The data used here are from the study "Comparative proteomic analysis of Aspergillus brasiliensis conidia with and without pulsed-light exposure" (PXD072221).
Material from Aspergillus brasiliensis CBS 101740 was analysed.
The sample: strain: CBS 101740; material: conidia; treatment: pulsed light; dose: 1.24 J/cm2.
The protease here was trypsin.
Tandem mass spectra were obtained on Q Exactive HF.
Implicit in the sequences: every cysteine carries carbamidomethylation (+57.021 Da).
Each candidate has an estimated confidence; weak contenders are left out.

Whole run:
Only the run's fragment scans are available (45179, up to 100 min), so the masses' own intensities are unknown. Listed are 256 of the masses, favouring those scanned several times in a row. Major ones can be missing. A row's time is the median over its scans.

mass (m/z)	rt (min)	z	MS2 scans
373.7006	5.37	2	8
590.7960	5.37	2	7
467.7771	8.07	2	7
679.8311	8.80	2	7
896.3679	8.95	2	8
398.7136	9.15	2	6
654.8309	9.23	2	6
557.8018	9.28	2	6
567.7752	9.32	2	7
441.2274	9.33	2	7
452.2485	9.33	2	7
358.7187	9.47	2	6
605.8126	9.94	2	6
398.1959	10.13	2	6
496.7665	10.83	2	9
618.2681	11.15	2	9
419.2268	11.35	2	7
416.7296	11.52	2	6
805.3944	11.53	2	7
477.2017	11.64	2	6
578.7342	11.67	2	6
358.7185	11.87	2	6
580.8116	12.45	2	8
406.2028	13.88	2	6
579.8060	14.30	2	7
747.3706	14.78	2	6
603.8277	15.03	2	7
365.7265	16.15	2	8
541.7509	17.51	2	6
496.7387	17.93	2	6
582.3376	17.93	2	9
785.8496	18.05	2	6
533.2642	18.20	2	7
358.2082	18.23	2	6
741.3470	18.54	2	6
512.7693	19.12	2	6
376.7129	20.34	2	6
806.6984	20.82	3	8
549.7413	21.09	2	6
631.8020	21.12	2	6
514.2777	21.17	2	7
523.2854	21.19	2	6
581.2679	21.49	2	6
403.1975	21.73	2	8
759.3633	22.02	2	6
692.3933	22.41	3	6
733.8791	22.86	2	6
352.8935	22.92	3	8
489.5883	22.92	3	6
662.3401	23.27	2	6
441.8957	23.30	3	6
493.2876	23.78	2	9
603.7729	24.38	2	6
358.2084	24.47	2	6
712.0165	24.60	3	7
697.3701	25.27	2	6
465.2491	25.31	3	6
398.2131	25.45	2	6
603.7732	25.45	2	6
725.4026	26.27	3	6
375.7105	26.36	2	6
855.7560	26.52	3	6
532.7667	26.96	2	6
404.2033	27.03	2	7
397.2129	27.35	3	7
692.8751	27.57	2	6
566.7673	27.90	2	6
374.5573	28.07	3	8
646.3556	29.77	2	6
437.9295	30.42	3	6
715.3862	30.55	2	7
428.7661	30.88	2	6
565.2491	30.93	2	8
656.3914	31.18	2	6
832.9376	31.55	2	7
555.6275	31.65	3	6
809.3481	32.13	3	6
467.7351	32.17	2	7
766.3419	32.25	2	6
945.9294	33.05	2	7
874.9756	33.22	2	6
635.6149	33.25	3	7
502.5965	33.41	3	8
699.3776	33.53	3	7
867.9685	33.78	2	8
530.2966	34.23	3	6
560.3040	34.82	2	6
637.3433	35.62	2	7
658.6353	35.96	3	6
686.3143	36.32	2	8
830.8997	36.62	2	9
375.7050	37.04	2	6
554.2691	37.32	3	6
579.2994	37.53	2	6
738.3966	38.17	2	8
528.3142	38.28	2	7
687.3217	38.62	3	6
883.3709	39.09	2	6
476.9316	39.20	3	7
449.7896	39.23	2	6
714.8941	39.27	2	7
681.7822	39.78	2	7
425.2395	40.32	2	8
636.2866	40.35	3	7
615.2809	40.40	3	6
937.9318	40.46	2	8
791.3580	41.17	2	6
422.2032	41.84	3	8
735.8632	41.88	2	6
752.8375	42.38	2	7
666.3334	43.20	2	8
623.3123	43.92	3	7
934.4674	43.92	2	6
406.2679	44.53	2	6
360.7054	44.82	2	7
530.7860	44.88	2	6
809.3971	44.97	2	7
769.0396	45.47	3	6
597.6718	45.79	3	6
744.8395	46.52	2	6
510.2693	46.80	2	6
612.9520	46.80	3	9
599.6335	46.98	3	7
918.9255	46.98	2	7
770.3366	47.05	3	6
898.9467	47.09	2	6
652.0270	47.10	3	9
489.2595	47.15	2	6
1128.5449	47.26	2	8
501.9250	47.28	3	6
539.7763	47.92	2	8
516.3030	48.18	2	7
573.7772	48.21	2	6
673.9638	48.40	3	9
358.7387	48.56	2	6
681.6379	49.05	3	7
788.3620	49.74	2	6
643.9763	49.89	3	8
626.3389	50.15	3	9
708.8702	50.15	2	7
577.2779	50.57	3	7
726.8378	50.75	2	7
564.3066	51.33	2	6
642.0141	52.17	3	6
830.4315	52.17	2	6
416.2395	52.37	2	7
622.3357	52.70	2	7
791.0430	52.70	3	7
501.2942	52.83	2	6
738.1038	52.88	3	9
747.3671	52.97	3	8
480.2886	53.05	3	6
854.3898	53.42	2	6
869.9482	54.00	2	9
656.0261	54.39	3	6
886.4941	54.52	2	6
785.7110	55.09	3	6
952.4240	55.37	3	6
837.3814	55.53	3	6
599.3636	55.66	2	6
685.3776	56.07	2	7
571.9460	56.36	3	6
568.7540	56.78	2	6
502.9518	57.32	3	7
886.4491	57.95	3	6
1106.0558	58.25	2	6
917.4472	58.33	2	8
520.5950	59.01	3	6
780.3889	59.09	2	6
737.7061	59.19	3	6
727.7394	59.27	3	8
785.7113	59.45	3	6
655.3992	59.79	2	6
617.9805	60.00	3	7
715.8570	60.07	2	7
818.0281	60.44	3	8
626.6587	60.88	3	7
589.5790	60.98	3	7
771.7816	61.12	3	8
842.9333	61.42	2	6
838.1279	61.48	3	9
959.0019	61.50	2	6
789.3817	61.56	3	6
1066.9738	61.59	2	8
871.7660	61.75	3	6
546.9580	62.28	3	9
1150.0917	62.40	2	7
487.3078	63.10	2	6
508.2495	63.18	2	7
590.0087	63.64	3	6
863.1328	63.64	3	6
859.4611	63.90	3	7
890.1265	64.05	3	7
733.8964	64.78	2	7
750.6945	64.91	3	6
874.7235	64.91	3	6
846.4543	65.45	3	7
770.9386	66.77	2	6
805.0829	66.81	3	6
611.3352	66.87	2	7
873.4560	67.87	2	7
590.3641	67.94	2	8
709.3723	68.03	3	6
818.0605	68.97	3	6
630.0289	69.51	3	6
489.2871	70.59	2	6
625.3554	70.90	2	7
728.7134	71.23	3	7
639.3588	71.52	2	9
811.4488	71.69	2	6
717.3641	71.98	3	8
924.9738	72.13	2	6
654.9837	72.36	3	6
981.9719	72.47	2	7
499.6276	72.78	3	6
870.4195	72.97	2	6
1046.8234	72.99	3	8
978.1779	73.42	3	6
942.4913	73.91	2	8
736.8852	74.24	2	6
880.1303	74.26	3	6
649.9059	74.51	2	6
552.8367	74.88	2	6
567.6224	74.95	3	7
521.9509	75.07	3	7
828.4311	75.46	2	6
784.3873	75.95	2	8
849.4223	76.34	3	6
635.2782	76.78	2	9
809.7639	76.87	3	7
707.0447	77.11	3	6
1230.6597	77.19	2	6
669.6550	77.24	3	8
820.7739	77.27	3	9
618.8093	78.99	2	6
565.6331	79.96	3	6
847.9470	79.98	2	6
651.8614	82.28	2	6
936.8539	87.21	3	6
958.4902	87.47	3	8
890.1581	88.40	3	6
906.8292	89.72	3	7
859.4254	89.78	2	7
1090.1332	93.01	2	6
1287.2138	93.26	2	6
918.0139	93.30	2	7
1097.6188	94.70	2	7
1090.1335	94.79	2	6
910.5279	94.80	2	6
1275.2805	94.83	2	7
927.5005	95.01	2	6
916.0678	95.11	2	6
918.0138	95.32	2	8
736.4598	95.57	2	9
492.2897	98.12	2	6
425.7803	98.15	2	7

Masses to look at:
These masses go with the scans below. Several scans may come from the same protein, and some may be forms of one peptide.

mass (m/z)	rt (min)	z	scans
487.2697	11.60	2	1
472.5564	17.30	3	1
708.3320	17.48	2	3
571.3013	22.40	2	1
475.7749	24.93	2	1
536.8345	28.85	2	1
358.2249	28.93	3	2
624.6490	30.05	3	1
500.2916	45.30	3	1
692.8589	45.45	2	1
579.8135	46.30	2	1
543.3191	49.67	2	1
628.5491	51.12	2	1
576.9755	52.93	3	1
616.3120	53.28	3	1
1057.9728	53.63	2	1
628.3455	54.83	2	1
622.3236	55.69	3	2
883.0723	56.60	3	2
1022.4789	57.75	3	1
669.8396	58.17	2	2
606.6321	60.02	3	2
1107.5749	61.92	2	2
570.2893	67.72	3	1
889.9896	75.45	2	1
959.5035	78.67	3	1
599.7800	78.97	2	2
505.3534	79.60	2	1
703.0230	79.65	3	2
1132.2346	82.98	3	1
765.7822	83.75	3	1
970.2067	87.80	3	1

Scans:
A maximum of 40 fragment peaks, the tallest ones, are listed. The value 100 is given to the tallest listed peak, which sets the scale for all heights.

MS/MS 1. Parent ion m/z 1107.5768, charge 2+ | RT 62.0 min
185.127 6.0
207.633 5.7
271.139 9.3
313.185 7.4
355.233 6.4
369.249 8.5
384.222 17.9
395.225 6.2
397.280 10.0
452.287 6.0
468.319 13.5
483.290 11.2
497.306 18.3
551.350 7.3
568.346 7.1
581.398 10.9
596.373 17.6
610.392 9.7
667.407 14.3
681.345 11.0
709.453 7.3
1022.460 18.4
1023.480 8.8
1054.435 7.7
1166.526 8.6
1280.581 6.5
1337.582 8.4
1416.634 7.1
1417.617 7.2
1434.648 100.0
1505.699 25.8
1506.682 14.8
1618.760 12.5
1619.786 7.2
Rank 1: VLAQALLAPGNGSPEDTAQFSK [90%]
From: 6-phosphogluconolactonase (ASPBRDRAFT_52938, A0A1L9UTU5)
Assigned peaks: LA internal at 185.13, AQA internal at 271.14, LAQ internal at 313.19, ALLA internal at 369.25, LAQA internal at 384.22, b4-NH3 at 395.23, b5 at 483.29, b6 at 596.37, y6 at 681.35, b7 at 709.45, y9 at 1022.46, y11 at 1166.53, y12 at 1280.58, y13 at 1337.58, y14-H2O at 1416.63, y14-NH3 at 1417.62, y14 at 1434.65, y15 at 1505.70, y16 at 1618.76

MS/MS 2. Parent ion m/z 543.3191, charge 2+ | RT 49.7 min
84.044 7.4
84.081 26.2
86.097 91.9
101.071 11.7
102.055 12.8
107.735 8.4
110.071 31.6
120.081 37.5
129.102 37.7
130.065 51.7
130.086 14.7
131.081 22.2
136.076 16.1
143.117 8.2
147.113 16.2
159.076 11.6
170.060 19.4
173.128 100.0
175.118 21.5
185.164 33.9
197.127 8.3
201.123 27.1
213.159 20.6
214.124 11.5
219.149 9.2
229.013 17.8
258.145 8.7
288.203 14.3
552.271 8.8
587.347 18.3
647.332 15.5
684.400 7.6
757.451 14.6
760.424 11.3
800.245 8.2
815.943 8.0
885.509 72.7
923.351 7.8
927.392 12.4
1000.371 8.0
Rank 1: TVGAGIGIELR [99%]
From: FACT complex subunit (ASPBRDRAFT_195684, A0A1L9UN96)
Assigned peaks: imm. E-H2O at 84.04, imm. L/I at 86.10, imm. E at 102.06, a2 at 173.13, y1 at 175.12, b2 at 201.12, b3 at 258.15, y2 at 288.20, y5 at 587.35, y7 at 757.45, y9 at 885.51

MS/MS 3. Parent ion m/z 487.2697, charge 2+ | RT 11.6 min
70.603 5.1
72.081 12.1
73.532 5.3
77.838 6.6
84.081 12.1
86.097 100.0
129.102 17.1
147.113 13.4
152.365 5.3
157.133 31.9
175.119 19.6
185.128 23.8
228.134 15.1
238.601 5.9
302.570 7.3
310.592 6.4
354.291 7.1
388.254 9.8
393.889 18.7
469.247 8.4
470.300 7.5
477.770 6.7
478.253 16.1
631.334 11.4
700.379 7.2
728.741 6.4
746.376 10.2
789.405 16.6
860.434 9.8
Rank 1: IASAGADAAVK [99%]
From: Integral membrane bound transporter domain-containing protein (ASPBRDRAFT_117004, A0A1L9UUZ8)
Assigned peaks: imm. V at 72.08, imm. K-NH3 at 84.08, imm. L/I at 86.10, y1-H2O at 129.10, y1 at 147.11, a2 at 157.13, b2 at 185.13, y4 at 388.25, parent-H2O^2 at 478.25, y7 at 631.33, y9 at 789.41, y10 at 860.43

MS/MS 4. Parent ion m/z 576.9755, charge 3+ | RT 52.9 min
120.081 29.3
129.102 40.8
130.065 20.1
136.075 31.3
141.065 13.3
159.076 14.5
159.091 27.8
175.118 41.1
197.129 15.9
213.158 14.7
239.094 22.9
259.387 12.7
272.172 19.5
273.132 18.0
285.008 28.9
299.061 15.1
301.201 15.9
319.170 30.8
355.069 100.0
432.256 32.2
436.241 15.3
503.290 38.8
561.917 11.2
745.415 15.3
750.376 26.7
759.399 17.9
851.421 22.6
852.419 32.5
Rank 1: GTEVGKDSPLEIALGSR [90%]
From: Dolichyl-phosphate-mannose--protein mannosyltransferase (ASPBRDRAFT_673745, A0A1L9UN27)
Assigned peaks: b2-H2O at 141.07, b2 at 159.08, y1 at 175.12, y3 at 319.17, y4 at 432.26, y5 at 503.29, y7 at 745.42

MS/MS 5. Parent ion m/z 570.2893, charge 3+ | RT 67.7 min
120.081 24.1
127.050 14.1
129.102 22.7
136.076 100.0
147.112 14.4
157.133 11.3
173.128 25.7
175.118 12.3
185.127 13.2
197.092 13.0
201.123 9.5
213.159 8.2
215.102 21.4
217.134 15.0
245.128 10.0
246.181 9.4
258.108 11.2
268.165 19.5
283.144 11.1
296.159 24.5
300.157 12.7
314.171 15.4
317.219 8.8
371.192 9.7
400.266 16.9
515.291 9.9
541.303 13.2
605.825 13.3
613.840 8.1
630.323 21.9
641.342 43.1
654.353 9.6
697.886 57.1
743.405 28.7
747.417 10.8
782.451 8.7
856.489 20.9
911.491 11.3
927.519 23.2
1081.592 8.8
Rank 1: GDYFGELALLDDKPR [99%]
From: cAMP-dependent protein kinase regulatory subunit (ASPBRDRAFT_43348, A0A1L9UJU7)
Assigned peaks: imm. F at 120.08, imm. Y at 136.08, y1 at 175.12, ELA-H2O internal at 296.16, GEL internal at 300.16, ELA internal at 314.17, GELA internal at 371.19, y3 at 400.27, y4 at 515.29, y11^2 at 613.84, y5 at 630.32, y6 at 743.41, y7 at 856.49, y8 at 927.52

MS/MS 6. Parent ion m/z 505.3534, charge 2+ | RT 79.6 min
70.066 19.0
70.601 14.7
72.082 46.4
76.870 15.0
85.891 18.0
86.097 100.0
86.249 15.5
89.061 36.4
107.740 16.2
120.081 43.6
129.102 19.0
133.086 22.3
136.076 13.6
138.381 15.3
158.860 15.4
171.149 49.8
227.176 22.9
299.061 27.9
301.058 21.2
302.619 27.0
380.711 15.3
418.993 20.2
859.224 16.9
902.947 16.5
Rank 1: not identified

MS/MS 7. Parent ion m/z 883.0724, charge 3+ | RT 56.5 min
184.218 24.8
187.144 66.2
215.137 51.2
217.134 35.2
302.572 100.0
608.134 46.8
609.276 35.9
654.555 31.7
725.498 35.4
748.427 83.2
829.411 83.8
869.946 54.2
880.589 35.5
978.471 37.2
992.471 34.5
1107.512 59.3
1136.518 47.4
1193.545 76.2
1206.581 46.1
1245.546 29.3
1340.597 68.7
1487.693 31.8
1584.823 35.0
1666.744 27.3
Rank 1: SANAAAASSSTGSPFFGGSYGENSGPIR [60%]
From: cAMP-dependent protein kinase regulatory subunit (ASPBRDRAFT_43348, A0A1L9UJU7), if the peptide is right
Assigned peaks: y8 at 829.41, y9 at 992.47, y11 at 1136.52, y12 at 1193.55, y13 at 1340.60, y14 at 1487.69

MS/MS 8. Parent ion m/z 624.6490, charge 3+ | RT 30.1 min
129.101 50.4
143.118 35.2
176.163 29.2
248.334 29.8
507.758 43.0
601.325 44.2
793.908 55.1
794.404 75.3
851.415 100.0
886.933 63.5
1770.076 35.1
Rank 1: VADGSLVTDRWTAHTSR [90%]
From: Integral membrane bound transporter domain-containing protein (ASPBRDRAFT_117004, A0A1L9UUZ8)
Assigned peaks: a2 at 143.12, b10^2 at 507.76, y14^2 at 793.91, y14^2 13C at 794.40, y15^2 at 851.42, y16^2 at 886.93

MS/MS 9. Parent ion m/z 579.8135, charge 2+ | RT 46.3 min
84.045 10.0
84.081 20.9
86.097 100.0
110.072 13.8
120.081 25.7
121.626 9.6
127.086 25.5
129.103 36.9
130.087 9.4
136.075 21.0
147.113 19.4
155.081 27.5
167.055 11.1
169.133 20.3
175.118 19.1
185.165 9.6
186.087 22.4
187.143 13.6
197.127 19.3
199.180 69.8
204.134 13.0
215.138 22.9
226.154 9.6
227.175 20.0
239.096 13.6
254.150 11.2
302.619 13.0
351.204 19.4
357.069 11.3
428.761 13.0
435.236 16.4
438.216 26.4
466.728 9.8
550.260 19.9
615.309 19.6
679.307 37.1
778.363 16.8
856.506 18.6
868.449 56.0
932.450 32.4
Rank 1: LLGPVEDIM(+15.99)R [99%]
From: cAMP-dependent protein kinase regulatory subunit (ASPBRDRAFT_43348, A0A1L9UJU7)
Assigned peaks: imm. E-H2O at 84.05, imm. L/I at 86.10, GP-CO internal at 127.09, GP internal at 155.08, PV-CO internal at 169.13, y1 at 175.12, PV internal at 197.13, a2 at 199.18, b2 at 227.18, GPV internal at 254.15, y3 at 435.24, y7^2 at 438.22, y8^2 at 466.73, y4 at 550.26, y5-CH4SO at 615.31, y5 at 679.31, y6 at 778.36, y8-CH4SO at 868.45, y8 at 932.45

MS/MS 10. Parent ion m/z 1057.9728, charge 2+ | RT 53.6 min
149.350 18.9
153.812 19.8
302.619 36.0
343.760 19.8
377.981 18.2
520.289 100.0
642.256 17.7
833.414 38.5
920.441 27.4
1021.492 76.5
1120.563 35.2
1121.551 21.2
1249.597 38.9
Rank 1: ISEEDEYEVTSPTDPTFR [90%]
From: cAMP-dependent protein kinase regulatory subunit (ASPBRDRAFT_43348, A0A1L9UJU7)
Assigned peaks: y4 at 520.29, y7 at 833.41, y8 at 920.44, y9 at 1021.49, y10 at 1120.56, y11 at 1249.60

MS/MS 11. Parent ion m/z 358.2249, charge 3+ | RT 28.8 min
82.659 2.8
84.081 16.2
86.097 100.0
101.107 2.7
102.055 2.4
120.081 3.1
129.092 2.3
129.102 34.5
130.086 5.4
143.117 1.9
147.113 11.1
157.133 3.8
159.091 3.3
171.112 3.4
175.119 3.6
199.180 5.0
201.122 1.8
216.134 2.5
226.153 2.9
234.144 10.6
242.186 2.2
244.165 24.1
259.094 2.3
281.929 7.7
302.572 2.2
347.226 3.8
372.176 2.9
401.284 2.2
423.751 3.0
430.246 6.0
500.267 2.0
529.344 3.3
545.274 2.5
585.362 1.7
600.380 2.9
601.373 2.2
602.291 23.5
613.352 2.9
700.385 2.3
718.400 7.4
Rank 1: LLKEELLSK [99%]
From: 6-phosphogluconolactonase (ASPBRDRAFT_52938, A0A1L9UTU5)
Assigned peaks: imm. K-NH3 at 84.08, imm. L/I at 86.10, imm. K at 101.11, imm. E at 102.06, y1-H2O at 129.10, y1-NH3 at 130.09, y1 at 147.11, a2 at 199.18, LS internal at 201.12, y2-H2O at 216.13, y2 at 234.14, LK internal at 242.19, EE internal at 259.09, y3 at 347.23, EEL internal at 372.18, y7^2 at 423.75, LKEE internal at 500.27, a5 at 585.36, b5 at 613.35, y6-H2O at 700.39, y6 at 718.40

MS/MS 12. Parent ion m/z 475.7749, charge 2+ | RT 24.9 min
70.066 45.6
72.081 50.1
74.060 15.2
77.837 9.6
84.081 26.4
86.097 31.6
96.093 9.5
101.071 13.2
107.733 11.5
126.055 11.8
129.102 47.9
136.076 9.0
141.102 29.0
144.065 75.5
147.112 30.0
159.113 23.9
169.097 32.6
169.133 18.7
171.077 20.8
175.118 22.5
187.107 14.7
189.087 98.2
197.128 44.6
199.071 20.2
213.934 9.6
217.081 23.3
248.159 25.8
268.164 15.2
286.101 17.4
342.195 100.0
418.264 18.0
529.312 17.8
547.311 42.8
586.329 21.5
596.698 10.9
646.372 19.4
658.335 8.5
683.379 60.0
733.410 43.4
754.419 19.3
Rank 1: VPAPGPLSGR [99%]
From: NADH-ubiquinone oxidoreductase 24 kDa subunit, mitochondrial (ASPBRDRAFT_47875, A0A1L9U6M5)
Assigned peaks: imm. P at 70.07, imm. V at 72.08, imm. L/I at 86.10, a2 at 169.13, y1 at 175.12, b2 at 197.13, b3 at 268.16, y7^2 at 342.20, y5 at 529.31, y6 at 586.33, y7 at 683.38, y8 at 754.42
Likely also present: DTSVEGLTK (2+, m/z 475.25): y1 at 147.11, b2 at 217.08, y2 at 248.16, y4 at 418.26, y5 at 547.31, y6 at 646.37, y7 at 733.41

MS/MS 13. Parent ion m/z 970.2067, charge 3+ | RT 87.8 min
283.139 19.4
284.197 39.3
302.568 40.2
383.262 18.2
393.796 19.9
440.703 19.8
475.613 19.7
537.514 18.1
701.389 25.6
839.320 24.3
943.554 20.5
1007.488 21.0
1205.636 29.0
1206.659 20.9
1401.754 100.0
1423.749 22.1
Rank 1: LAVVPQGGNTGLVGGSVPVFDEIVINLSR as its M+1 isotope [60%]
From: Protein kinase domain-containing protein (ASPBRDRAFT_51500, A0A1L9UVV1), if the peptide is right
Assigned peaks: PQG internal at 283.14, b3 at 284.20, b4 at 383.26, y12^2 at 701.39, y8 at 943.55, y10 at 1205.64, b13 at 1206.66, y12 at 1401.75

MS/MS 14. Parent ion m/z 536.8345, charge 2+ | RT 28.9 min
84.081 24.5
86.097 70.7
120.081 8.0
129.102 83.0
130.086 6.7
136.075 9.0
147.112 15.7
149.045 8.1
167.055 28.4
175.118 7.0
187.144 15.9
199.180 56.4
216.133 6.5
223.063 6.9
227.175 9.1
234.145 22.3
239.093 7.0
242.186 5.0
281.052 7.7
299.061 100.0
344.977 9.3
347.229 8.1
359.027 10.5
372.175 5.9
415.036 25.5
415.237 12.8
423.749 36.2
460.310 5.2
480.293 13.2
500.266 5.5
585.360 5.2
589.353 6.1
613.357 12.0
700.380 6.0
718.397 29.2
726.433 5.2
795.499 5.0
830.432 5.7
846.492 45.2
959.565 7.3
Same neutral mass as scan 11, in a different charge state and at about the same time. The peaks in common include that scan's b5, y1, y2, y3, y6 and y7^2.
Rank 1: LLKEELLSK [99%]
From: 6-phosphogluconolactonase (ASPBRDRAFT_52938, A0A1L9UTU5)
Assigned peaks: imm. K-NH3 at 84.08, imm. L/I at 86.10, y1-H2O at 129.10, y1-NH3 at 130.09, y1 at 147.11, a2 at 199.18, y2-H2O at 216.13, b2 at 227.18, y2 at 234.15, LK internal at 242.19, y3 at 347.23, EEL internal at 372.18, y7-NH3^2 at 415.24, y7^2 at 423.75, y4 at 460.31, y8^2 at 480.29, a5 at 585.36, y5 at 589.35, b5 at 613.36, y6-H2O at 700.38, y6 at 718.40, b6 at 726.43, y7 at 846.49, y8 at 959.57

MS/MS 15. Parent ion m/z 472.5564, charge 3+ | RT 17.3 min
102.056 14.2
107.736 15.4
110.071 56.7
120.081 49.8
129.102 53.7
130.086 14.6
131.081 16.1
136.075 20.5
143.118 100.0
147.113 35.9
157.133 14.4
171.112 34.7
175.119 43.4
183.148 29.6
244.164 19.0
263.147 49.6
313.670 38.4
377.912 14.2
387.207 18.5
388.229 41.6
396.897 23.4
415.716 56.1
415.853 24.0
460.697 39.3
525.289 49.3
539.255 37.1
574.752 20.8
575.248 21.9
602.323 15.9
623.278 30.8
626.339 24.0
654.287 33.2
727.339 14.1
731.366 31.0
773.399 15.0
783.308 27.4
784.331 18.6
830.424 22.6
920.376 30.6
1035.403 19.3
Rank 1: AVPLDHEDSNYR [99%]
From: 6-phosphogluconolactonase (ASPBRDRAFT_52938, A0A1L9UTU5)
Assigned peaks: imm. E at 102.06, imm. H at 110.07, imm. Y at 136.08, a2 at 143.12, b2 at 171.11, y1 at 175.12, y10^3 at 415.85, y7^2 at 460.70, y4 at 539.26, y9^2 at 574.75, y9^2 13C at 575.25, y10^2 at 623.28, y5 at 654.29, y7 at 920.38, y8 at 1035.40

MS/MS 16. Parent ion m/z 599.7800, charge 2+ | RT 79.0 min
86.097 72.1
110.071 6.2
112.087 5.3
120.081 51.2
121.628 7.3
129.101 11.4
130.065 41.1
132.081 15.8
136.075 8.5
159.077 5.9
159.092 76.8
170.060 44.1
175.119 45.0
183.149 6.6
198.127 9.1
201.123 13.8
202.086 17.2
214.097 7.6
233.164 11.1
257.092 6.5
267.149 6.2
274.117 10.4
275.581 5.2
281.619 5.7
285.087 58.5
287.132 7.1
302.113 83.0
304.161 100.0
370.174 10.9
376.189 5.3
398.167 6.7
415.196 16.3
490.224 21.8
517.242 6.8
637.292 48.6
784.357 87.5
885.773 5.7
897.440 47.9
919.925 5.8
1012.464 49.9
Rank 1: WDIFFADER [99%]
From: 6-phosphogluconolactonase (ASPBRDRAFT_52938, A0A1L9UTU5)
Assigned peaks: imm. L/I at 86.10, imm. R-NH3 at 112.09, imm. F at 120.08, imm. W at 159.09, y1 at 175.12, a2 at 274.12, y2-NH3 at 287.13, b2 at 302.11, y2 at 304.16, b3 at 415.20, y4 at 490.22, y5 at 637.29, y6 at 784.36, y7 at 897.44, y8 at 1012.46

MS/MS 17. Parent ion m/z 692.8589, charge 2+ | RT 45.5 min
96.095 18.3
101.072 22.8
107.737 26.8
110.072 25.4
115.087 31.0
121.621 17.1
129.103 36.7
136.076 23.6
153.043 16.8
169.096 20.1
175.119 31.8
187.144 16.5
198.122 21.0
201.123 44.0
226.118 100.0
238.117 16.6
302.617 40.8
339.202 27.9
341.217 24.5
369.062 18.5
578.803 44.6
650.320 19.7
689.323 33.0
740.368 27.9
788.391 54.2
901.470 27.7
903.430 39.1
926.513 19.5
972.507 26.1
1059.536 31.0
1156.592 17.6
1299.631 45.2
Rank 1: DLPSALVNQGGGEK [90%]
From: 6-phosphogluconolactonase (ASPBRDRAFT_52938, A0A1L9UTU5)
Assigned peaks: imm. Q at 101.07, y1-H2O at 129.10, a2 at 201.12, y12^2 at 578.80, y7 at 689.32, y8 at 788.39, y9 at 901.47, y10 at 972.51, y11 at 1059.54, y12 at 1156.59

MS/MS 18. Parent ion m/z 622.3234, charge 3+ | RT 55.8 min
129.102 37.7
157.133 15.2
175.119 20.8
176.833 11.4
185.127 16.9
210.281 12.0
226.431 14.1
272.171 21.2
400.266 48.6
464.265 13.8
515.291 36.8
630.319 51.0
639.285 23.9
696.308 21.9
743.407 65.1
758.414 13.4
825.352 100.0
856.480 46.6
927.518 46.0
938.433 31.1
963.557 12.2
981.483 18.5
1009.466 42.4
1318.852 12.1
Relative to scan 5, this peptide measures about 156.10 Da heavier. The peaks in common include scan 5's y1, y3, y4, y5, y6, y7 and y8.
Rank 1: RGDYFGELALLDDKPR [99%]
From: cAMP-dependent protein kinase regulatory subunit (ASPBRDRAFT_43348, A0A1L9UJU7)
Assigned peaks: LA-CO internal at 157.13, y1 at 175.12, LA internal at 185.13, y2 at 272.17, y3 at 400.27, y8^2 at 464.27, y4 at 515.29, y5 at 630.32, b5 at 639.29, b6 at 696.31, y6 at 743.41, b7 at 825.35, y7 at 856.48, y8 at 927.52, b8 at 938.43, b9 at 1009.47

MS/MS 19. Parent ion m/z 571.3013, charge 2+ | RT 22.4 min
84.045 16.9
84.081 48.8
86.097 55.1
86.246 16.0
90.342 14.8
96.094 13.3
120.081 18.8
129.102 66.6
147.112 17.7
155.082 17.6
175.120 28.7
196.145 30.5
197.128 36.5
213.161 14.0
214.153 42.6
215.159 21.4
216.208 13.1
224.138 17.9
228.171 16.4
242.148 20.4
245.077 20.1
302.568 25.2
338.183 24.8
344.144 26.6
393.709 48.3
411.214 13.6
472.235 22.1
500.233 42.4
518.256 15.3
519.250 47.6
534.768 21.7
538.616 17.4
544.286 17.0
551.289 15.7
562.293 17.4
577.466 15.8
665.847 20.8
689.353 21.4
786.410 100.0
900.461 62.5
Rank 1: QINPGIGTGER [99%]
From: Dienelactone hydrolase (ASPBRDRAFT_70467, A0A1L9UYX7)
Assigned peaks: imm. E-H2O at 84.05, imm. L/I at 86.10, PG internal at 155.08, y1 at 175.12, a2 at 214.15, b2-H2O at 224.14, b2 at 242.15, b3-H2O at 338.18, y8^2 at 393.71, y5 at 519.25, parent-H2O^2 at 562.29, y7 at 689.35, y8 at 786.41, y9 at 900.46

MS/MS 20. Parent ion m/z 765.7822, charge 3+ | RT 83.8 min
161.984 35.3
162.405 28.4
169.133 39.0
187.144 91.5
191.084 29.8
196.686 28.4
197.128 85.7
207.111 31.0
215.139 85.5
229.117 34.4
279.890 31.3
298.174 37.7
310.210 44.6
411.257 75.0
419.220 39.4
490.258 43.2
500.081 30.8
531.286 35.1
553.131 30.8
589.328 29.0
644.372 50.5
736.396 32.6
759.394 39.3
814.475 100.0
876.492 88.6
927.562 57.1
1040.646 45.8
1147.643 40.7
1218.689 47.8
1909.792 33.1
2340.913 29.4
Rank 1: ITLTLPVVTHALNIAFVATGGGK as its M+2 isotope [90%]
From: 6-phosphogluconolactonase (ASPBRDRAFT_52938, A0A1L9UTU5)
Assigned peaks: a2 at 187.14, b2-H2O at 197.13, b2 at 215.14, b3-H2O at 310.21, b4-H2O at 411.26, y5 at 419.22, y6 at 490.26, y7 at 589.33, y8 at 736.40, y18^2 at 876.49, y12 at 1147.64, y13 at 1218.69

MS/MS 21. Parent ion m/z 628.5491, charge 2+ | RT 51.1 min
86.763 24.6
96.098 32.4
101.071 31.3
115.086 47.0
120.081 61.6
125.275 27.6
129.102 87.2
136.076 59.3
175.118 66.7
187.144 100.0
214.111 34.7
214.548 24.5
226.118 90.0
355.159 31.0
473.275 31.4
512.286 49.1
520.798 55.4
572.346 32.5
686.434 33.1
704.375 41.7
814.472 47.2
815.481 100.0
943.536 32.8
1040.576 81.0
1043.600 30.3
Rank 1: unassigned

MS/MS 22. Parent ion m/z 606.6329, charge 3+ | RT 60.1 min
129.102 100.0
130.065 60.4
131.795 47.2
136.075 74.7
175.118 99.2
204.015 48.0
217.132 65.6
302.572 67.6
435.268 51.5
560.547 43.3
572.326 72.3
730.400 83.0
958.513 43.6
Rank 1: KDDQPFEDLSAHFLR [90%]
From: FACT complex subunit (ASPBRDRAFT_195684, A0A1L9UN96)
Assigned peaks: y1 at 175.12, y3 at 435.27, y4 at 572.33, y6 at 730.40, y8 at 958.51

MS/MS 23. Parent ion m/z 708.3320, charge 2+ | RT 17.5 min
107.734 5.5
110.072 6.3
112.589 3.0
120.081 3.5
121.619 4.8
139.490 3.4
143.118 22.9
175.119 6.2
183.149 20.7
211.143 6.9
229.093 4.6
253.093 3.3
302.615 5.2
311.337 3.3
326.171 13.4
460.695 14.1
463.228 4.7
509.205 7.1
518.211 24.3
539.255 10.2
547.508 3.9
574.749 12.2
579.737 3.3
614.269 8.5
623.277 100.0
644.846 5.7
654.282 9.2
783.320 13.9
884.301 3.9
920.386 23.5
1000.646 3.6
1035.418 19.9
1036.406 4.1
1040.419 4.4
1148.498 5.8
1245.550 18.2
Same neutral mass as scan 15, in a different charge state and at about the same time. The peaks in common include that scan's y1, y4, y5, y7, y7^2, y8, y9^2 and y10^2.
Rank 1: AVPLDHEDSNYR [99%]
From: 6-phosphogluconolactonase (ASPBRDRAFT_52938, A0A1L9UTU5)
Assigned peaks: imm. H at 110.07, a2 at 143.12, y1 at 175.12, PL-CO internal at 183.15, PL internal at 211.14, DH internal at 253.09, PLD internal at 326.17, y7^2 at 460.70, PLDH internal at 463.23, y8-H2O^2 at 509.21, y8^2 at 518.21, y4 at 539.26, y9^2 at 574.75, y10-H2O^2 at 614.27, y10^2 at 623.28, y5 at 654.28, y6 at 783.32, y7 at 920.39, y8 at 1035.42, y9 at 1148.50, y10 at 1245.55

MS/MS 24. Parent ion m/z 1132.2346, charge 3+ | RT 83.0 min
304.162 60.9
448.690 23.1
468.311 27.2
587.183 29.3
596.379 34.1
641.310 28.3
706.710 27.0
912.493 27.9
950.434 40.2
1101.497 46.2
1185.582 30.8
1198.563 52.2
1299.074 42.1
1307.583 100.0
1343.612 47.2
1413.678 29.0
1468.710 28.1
Rank 1: VLAQALLAPGNGSPEDTAQFSKWDIFFADER as its M+1 isotope [50%]; or VLAQALLAPGN(+0.98)GSPEDTAQFSKWDIFFADER [5%]
The 1 Da shift has two readings: isotope or deamidation.
From: 6-phosphogluconolactonase (ASPBRDRAFT_52938, A0A1L9UTU5), if the peptide is right
Assigned peaks under the best match: y2 at 304.16, b6 at 596.38, y18^2 at 1101.50, y9 at 1198.56, y23-NH3^2 at 1299.07, y23^2 at 1307.58, y11 at 1413.68

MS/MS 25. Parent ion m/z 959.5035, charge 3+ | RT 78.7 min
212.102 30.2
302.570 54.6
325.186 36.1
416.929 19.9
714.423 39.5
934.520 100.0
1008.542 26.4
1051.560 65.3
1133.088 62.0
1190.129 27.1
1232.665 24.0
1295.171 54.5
Rank 1: AGSAPNLYSFPNNDALAQQLRPYVLR as its M+1 isotope [60%]
From: 6-phosphogluconolactonase (ASPBRDRAFT_52938, A0A1L9UTU5), if the peptide is right
Assigned peaks: PN internal at 212.10, PNL internal at 325.19, y12^2 at 714.42, y16^2 at 934.52, y18^2 at 1051.56, y19^2 at 1133.09, y22^2 at 1295.17

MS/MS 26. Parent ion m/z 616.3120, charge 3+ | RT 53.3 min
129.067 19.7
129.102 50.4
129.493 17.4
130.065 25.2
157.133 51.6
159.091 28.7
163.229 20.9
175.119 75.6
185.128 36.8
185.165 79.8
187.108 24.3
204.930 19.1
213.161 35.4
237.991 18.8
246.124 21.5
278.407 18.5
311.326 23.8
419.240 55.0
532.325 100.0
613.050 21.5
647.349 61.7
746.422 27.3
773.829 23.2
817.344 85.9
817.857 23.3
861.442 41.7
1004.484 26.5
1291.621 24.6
Rank 1: IADAGKDESVDVDIPFR [99%]
From: FACT complex subunit (ASPBRDRAFT_195684, A0A1L9UN96)
Assigned peaks: AG internal at 129.07, a2 at 157.13, y1 at 175.12, b2 at 185.13, SV internal at 187.11, y3 at 419.24, y4 at 532.33, y5 at 647.35, y6 at 746.42, y7 at 861.44, y11 at 1291.62

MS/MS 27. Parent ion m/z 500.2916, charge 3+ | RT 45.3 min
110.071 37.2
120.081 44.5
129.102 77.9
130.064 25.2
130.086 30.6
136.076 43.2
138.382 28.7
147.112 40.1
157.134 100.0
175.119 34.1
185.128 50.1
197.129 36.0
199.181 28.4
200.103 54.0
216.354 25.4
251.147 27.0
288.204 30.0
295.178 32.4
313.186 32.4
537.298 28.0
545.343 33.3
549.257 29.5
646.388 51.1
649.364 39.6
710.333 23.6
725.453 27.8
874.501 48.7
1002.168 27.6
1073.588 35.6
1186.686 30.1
Rank 1: LAQIAQDITELRK [99%]
From: FACT complex subunit (ASPBRDRAFT_195684, A0A1L9UN96)
Assigned peaks: y1-H2O at 129.10, y1-NH3 at 130.09, y1 at 147.11, a2 at 157.13, b2 at 185.13, AQ internal at 200.10, b3-H2O at 295.18, b3 at 313.19, y9^2 at 537.30, y4 at 545.34, y5 at 646.39, y11-NH3^2 at 649.36, y7 at 874.50, y9 at 1073.59, y10 at 1186.69

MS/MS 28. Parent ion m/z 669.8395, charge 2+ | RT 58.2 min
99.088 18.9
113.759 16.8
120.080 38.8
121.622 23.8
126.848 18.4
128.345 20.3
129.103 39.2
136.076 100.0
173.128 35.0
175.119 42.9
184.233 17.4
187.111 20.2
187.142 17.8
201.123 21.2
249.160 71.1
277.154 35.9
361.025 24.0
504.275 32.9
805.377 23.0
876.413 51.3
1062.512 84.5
Rank 1: IYSVAWDDTIR [99%]
From: Integral membrane bound transporter domain-containing protein (ASPBRDRAFT_117004, A0A1L9UUZ8)
Assigned peaks: imm. Y at 136.08, y1 at 175.12, a2 at 249.16, b2 at 277.15, y4 at 504.28, y6 at 805.38, y7 at 876.41, y9 at 1062.51

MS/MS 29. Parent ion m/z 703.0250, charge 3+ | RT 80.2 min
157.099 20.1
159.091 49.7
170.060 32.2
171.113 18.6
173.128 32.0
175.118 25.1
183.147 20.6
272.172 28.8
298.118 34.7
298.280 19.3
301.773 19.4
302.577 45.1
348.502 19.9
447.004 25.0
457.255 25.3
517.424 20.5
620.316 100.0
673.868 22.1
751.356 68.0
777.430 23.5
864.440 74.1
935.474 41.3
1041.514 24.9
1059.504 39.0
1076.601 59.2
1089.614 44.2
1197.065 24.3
Rank 1: VASIGPGGSFGELALMYNAPR [90%]
From: cAMP-dependent protein kinase regulatory subunit (ASPBRDRAFT_43348, A0A1L9UJU7)
Assigned peaks: b2 at 171.11, y1 at 175.12, y2 at 272.17, y4 at 457.26, y5 at 620.32, y6 at 751.36, y7 at 864.44, y8 at 935.47, b12-H2O at 1041.51, b12 at 1059.50

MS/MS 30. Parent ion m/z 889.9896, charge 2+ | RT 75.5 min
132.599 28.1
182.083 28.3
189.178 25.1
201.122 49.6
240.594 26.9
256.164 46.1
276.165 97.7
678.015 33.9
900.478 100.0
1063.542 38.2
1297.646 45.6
Rank 1: LAALIAYYPTTIPDTR [90%]
From: Dienelactone hydrolase (ASPBRDRAFT_70467, A0A1L9UYX7)
Assigned peaks: b3 at 256.16, y2 at 276.17, y8 at 900.48, y9 at 1063.54, y11 at 1297.65

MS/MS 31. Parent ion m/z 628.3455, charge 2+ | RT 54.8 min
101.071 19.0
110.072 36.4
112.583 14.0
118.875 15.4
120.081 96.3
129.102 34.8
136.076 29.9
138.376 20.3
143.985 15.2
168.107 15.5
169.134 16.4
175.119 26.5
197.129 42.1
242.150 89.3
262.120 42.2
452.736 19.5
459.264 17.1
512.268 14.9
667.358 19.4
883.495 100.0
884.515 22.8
Rank 1: AAVMPVLDVGQR [90%]
From: NADH-ubiquinone oxidoreductase 24 kDa subunit, mitochondrial (ASPBRDRAFT_47875, A0A1L9U6M5)
Assigned peaks: imm. Q at 101.07, y1 at 175.12, b3 at 242.15, y4 at 459.26, y8 at 883.50

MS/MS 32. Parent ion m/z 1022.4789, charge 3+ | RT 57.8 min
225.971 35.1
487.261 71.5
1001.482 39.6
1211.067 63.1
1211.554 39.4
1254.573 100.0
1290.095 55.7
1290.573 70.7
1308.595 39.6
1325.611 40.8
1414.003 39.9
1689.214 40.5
Rank 1: SANAAAASSSTGSPFFGGSYGENSGPIRFNR as its M+1 isotope [60%]
From: cAMP-dependent protein kinase regulatory subunit (ASPBRDRAFT_43348, A0A1L9UJU7), if the peptide is right
Assigned peaks: y18^2 at 1001.48, y23^2 at 1211.07, y24^2 at 1254.57, y25^2 at 1290.10, b15-NH3 at 1290.57, y26^2 at 1325.61

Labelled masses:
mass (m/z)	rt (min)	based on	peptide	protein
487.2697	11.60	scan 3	IASAGADAAVK	Integral membrane bound transporter domain-containing protein (A0A1L9UUZ8)
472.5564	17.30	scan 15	AVPLDHEDSNYR	6-phosphogluconolactonase (A0A1L9UTU5)
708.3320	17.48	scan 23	AVPLDHEDSNYR	6-phosphogluconolactonase (A0A1L9UTU5)
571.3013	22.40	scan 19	QINPGIGTGER	Dienelactone hydrolase (A0A1L9UYX7)
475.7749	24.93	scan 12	VPAPGPLSGR	NADH-ubiquinone oxidoreductase 24 kDa subunit, mitochondrial (A0A1L9U6M5)
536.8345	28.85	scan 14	LLKEELLSK	6-phosphogluconolactonase (A0A1L9UTU5)
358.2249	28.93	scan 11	LLKEELLSK	6-phosphogluconolactonase (A0A1L9UTU5)
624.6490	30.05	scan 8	VADGSLVTDRWTAHTSR	Integral membrane bound transporter domain-containing protein (A0A1L9UUZ8)
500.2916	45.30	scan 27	LAQIAQDITELRK	FACT complex subunit (A0A1L9UN96)
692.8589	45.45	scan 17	DLPSALVNQGGGEK	6-phosphogluconolactonase (A0A1L9UTU5)
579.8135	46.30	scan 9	LLGPVEDIM(+15.99)R	cAMP-dependent protein kinase regulatory subunit (A0A1L9UJU7)
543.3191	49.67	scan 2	TVGAGIGIELR	FACT complex subunit (A0A1L9UN96)
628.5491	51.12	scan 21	no label	-
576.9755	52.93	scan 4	GTEVGKDSPLEIALGSR	Dolichyl-phosphate-mannose--protein mannosyltransferase (A0A1L9UN27)
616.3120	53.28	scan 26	IADAGKDESVDVDIPFR	FACT complex subunit (A0A1L9UN96)
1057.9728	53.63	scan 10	ISEEDEYEVTSPTDPTFR	cAMP-dependent protein kinase regulatory subunit (A0A1L9UJU7)
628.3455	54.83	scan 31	AAVMPVLDVGQR	NADH-ubiquinone oxidoreductase 24 kDa subunit, mitochondrial (A0A1L9U6M5)
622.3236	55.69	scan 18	RGDYFGELALLDDKPR	cAMP-dependent protein kinase regulatory subunit (A0A1L9UJU7)
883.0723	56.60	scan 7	SANAAAASSSTGSPFFGGSYGENSGPIR (uncertain)	cAMP-dependent protein kinase regulatory subunit (A0A1L9UJU7), if the peptide is right
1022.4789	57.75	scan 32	SANAAAASSSTGSPFFGGSYGENSGPIRFNR as its M+1 isotope (uncertain)	cAMP-dependent protein kinase regulatory subunit (A0A1L9UJU7), if the peptide is right
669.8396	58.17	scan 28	IYSVAWDDTIR	Integral membrane bound transporter domain-containing protein (A0A1L9UUZ8)
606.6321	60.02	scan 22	KDDQPFEDLSAHFLR	FACT complex subunit (A0A1L9UN96)
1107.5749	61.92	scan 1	VLAQALLAPGNGSPEDTAQFSK	6-phosphogluconolactonase (A0A1L9UTU5)
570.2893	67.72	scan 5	GDYFGELALLDDKPR	cAMP-dependent protein kinase regulatory subunit (A0A1L9UJU7)
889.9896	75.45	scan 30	LAALIAYYPTTIPDTR	Dienelactone hydrolase (A0A1L9UYX7)
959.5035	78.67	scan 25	AGSAPNLYSFPNNDALAQQLRPYVLR as its M+1 isotope (uncertain)	6-phosphogluconolactonase (A0A1L9UTU5), if the peptide is right
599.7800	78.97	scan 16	WDIFFADER	6-phosphogluconolactonase (A0A1L9UTU5)
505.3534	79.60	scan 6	no label	-
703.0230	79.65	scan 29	VASIGPGGSFGELALMYNAPR	cAMP-dependent protein kinase regulatory subunit (A0A1L9UJU7)
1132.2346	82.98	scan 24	VLAQALLAPGNGSPEDTAQFSKWDIFFADER as its M+1 isotope (uncertain)	6-phosphogluconolactonase (A0A1L9UTU5), if the peptide is right
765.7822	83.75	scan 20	ITLTLPVVTHALNIAFVATGGGK as its M+2 isotope	6-phosphogluconolactonase (A0A1L9UTU5)
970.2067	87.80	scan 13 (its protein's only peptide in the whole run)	LAVVPQGGNTGLVGGSVPVFDEIVINLSR as its M+1 isotope (uncertain)	Protein kinase domain-containing protein (A0A1L9UVV1), if the peptide is right (rests on one peptide)

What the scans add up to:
- Scans 1, 11, 14, 15, 16, 17, 20 and 23: 6 peptides of 6-phosphogluconolactonase (ASPBRDRAFT_52938, A0A1L9UTU5). These scans cover residues 51-102, 195-217 and 232-245 of its 266 residues. Scans 24 and 25 may belong here too.
- Scans 2, 22, 26 and 27: 4 peptides of FACT complex subunit (ASPBRDRAFT_195684, A0A1L9UN96). These scans cover residues 354-364, 594-608, 620-632 and 794-810 of its 1020 residues.
- Scans 3, 8 and 28: 3 peptides of Integral membrane bound transporter domain-containing protein (ASPBRDRAFT_117004, A0A1L9UUZ8). These scans cover residues 363-373, 497-513 and 569-579 of its 2004 residues.
- Scans 5, 9, 10, 18 and 29: 5 peptides of cAMP-dependent protein kinase regulatory subunit (ASPBRDRAFT_43348, A0A1L9UJU7). These scans cover residues 28-45, 227-247, 353-368 and 391-400 of its 411 residues. Scans 7 and 32 may belong here too.
- Scans 12 and 31: 2 peptides of NADH-ubiquinone oxidoreductase 24 kDa subunit, mitochondrial (ASPBRDRAFT_47875, A0A1L9U6M5). These scans cover residues 67-78 and 215-224 of its 258 residues.
- Scans 19 and 30: 2 peptides of Dienelactone hydrolase (ASPBRDRAFT_70467, A0A1L9UYX7). These scans cover residues 104-119 and 158-168 of its 503 residues.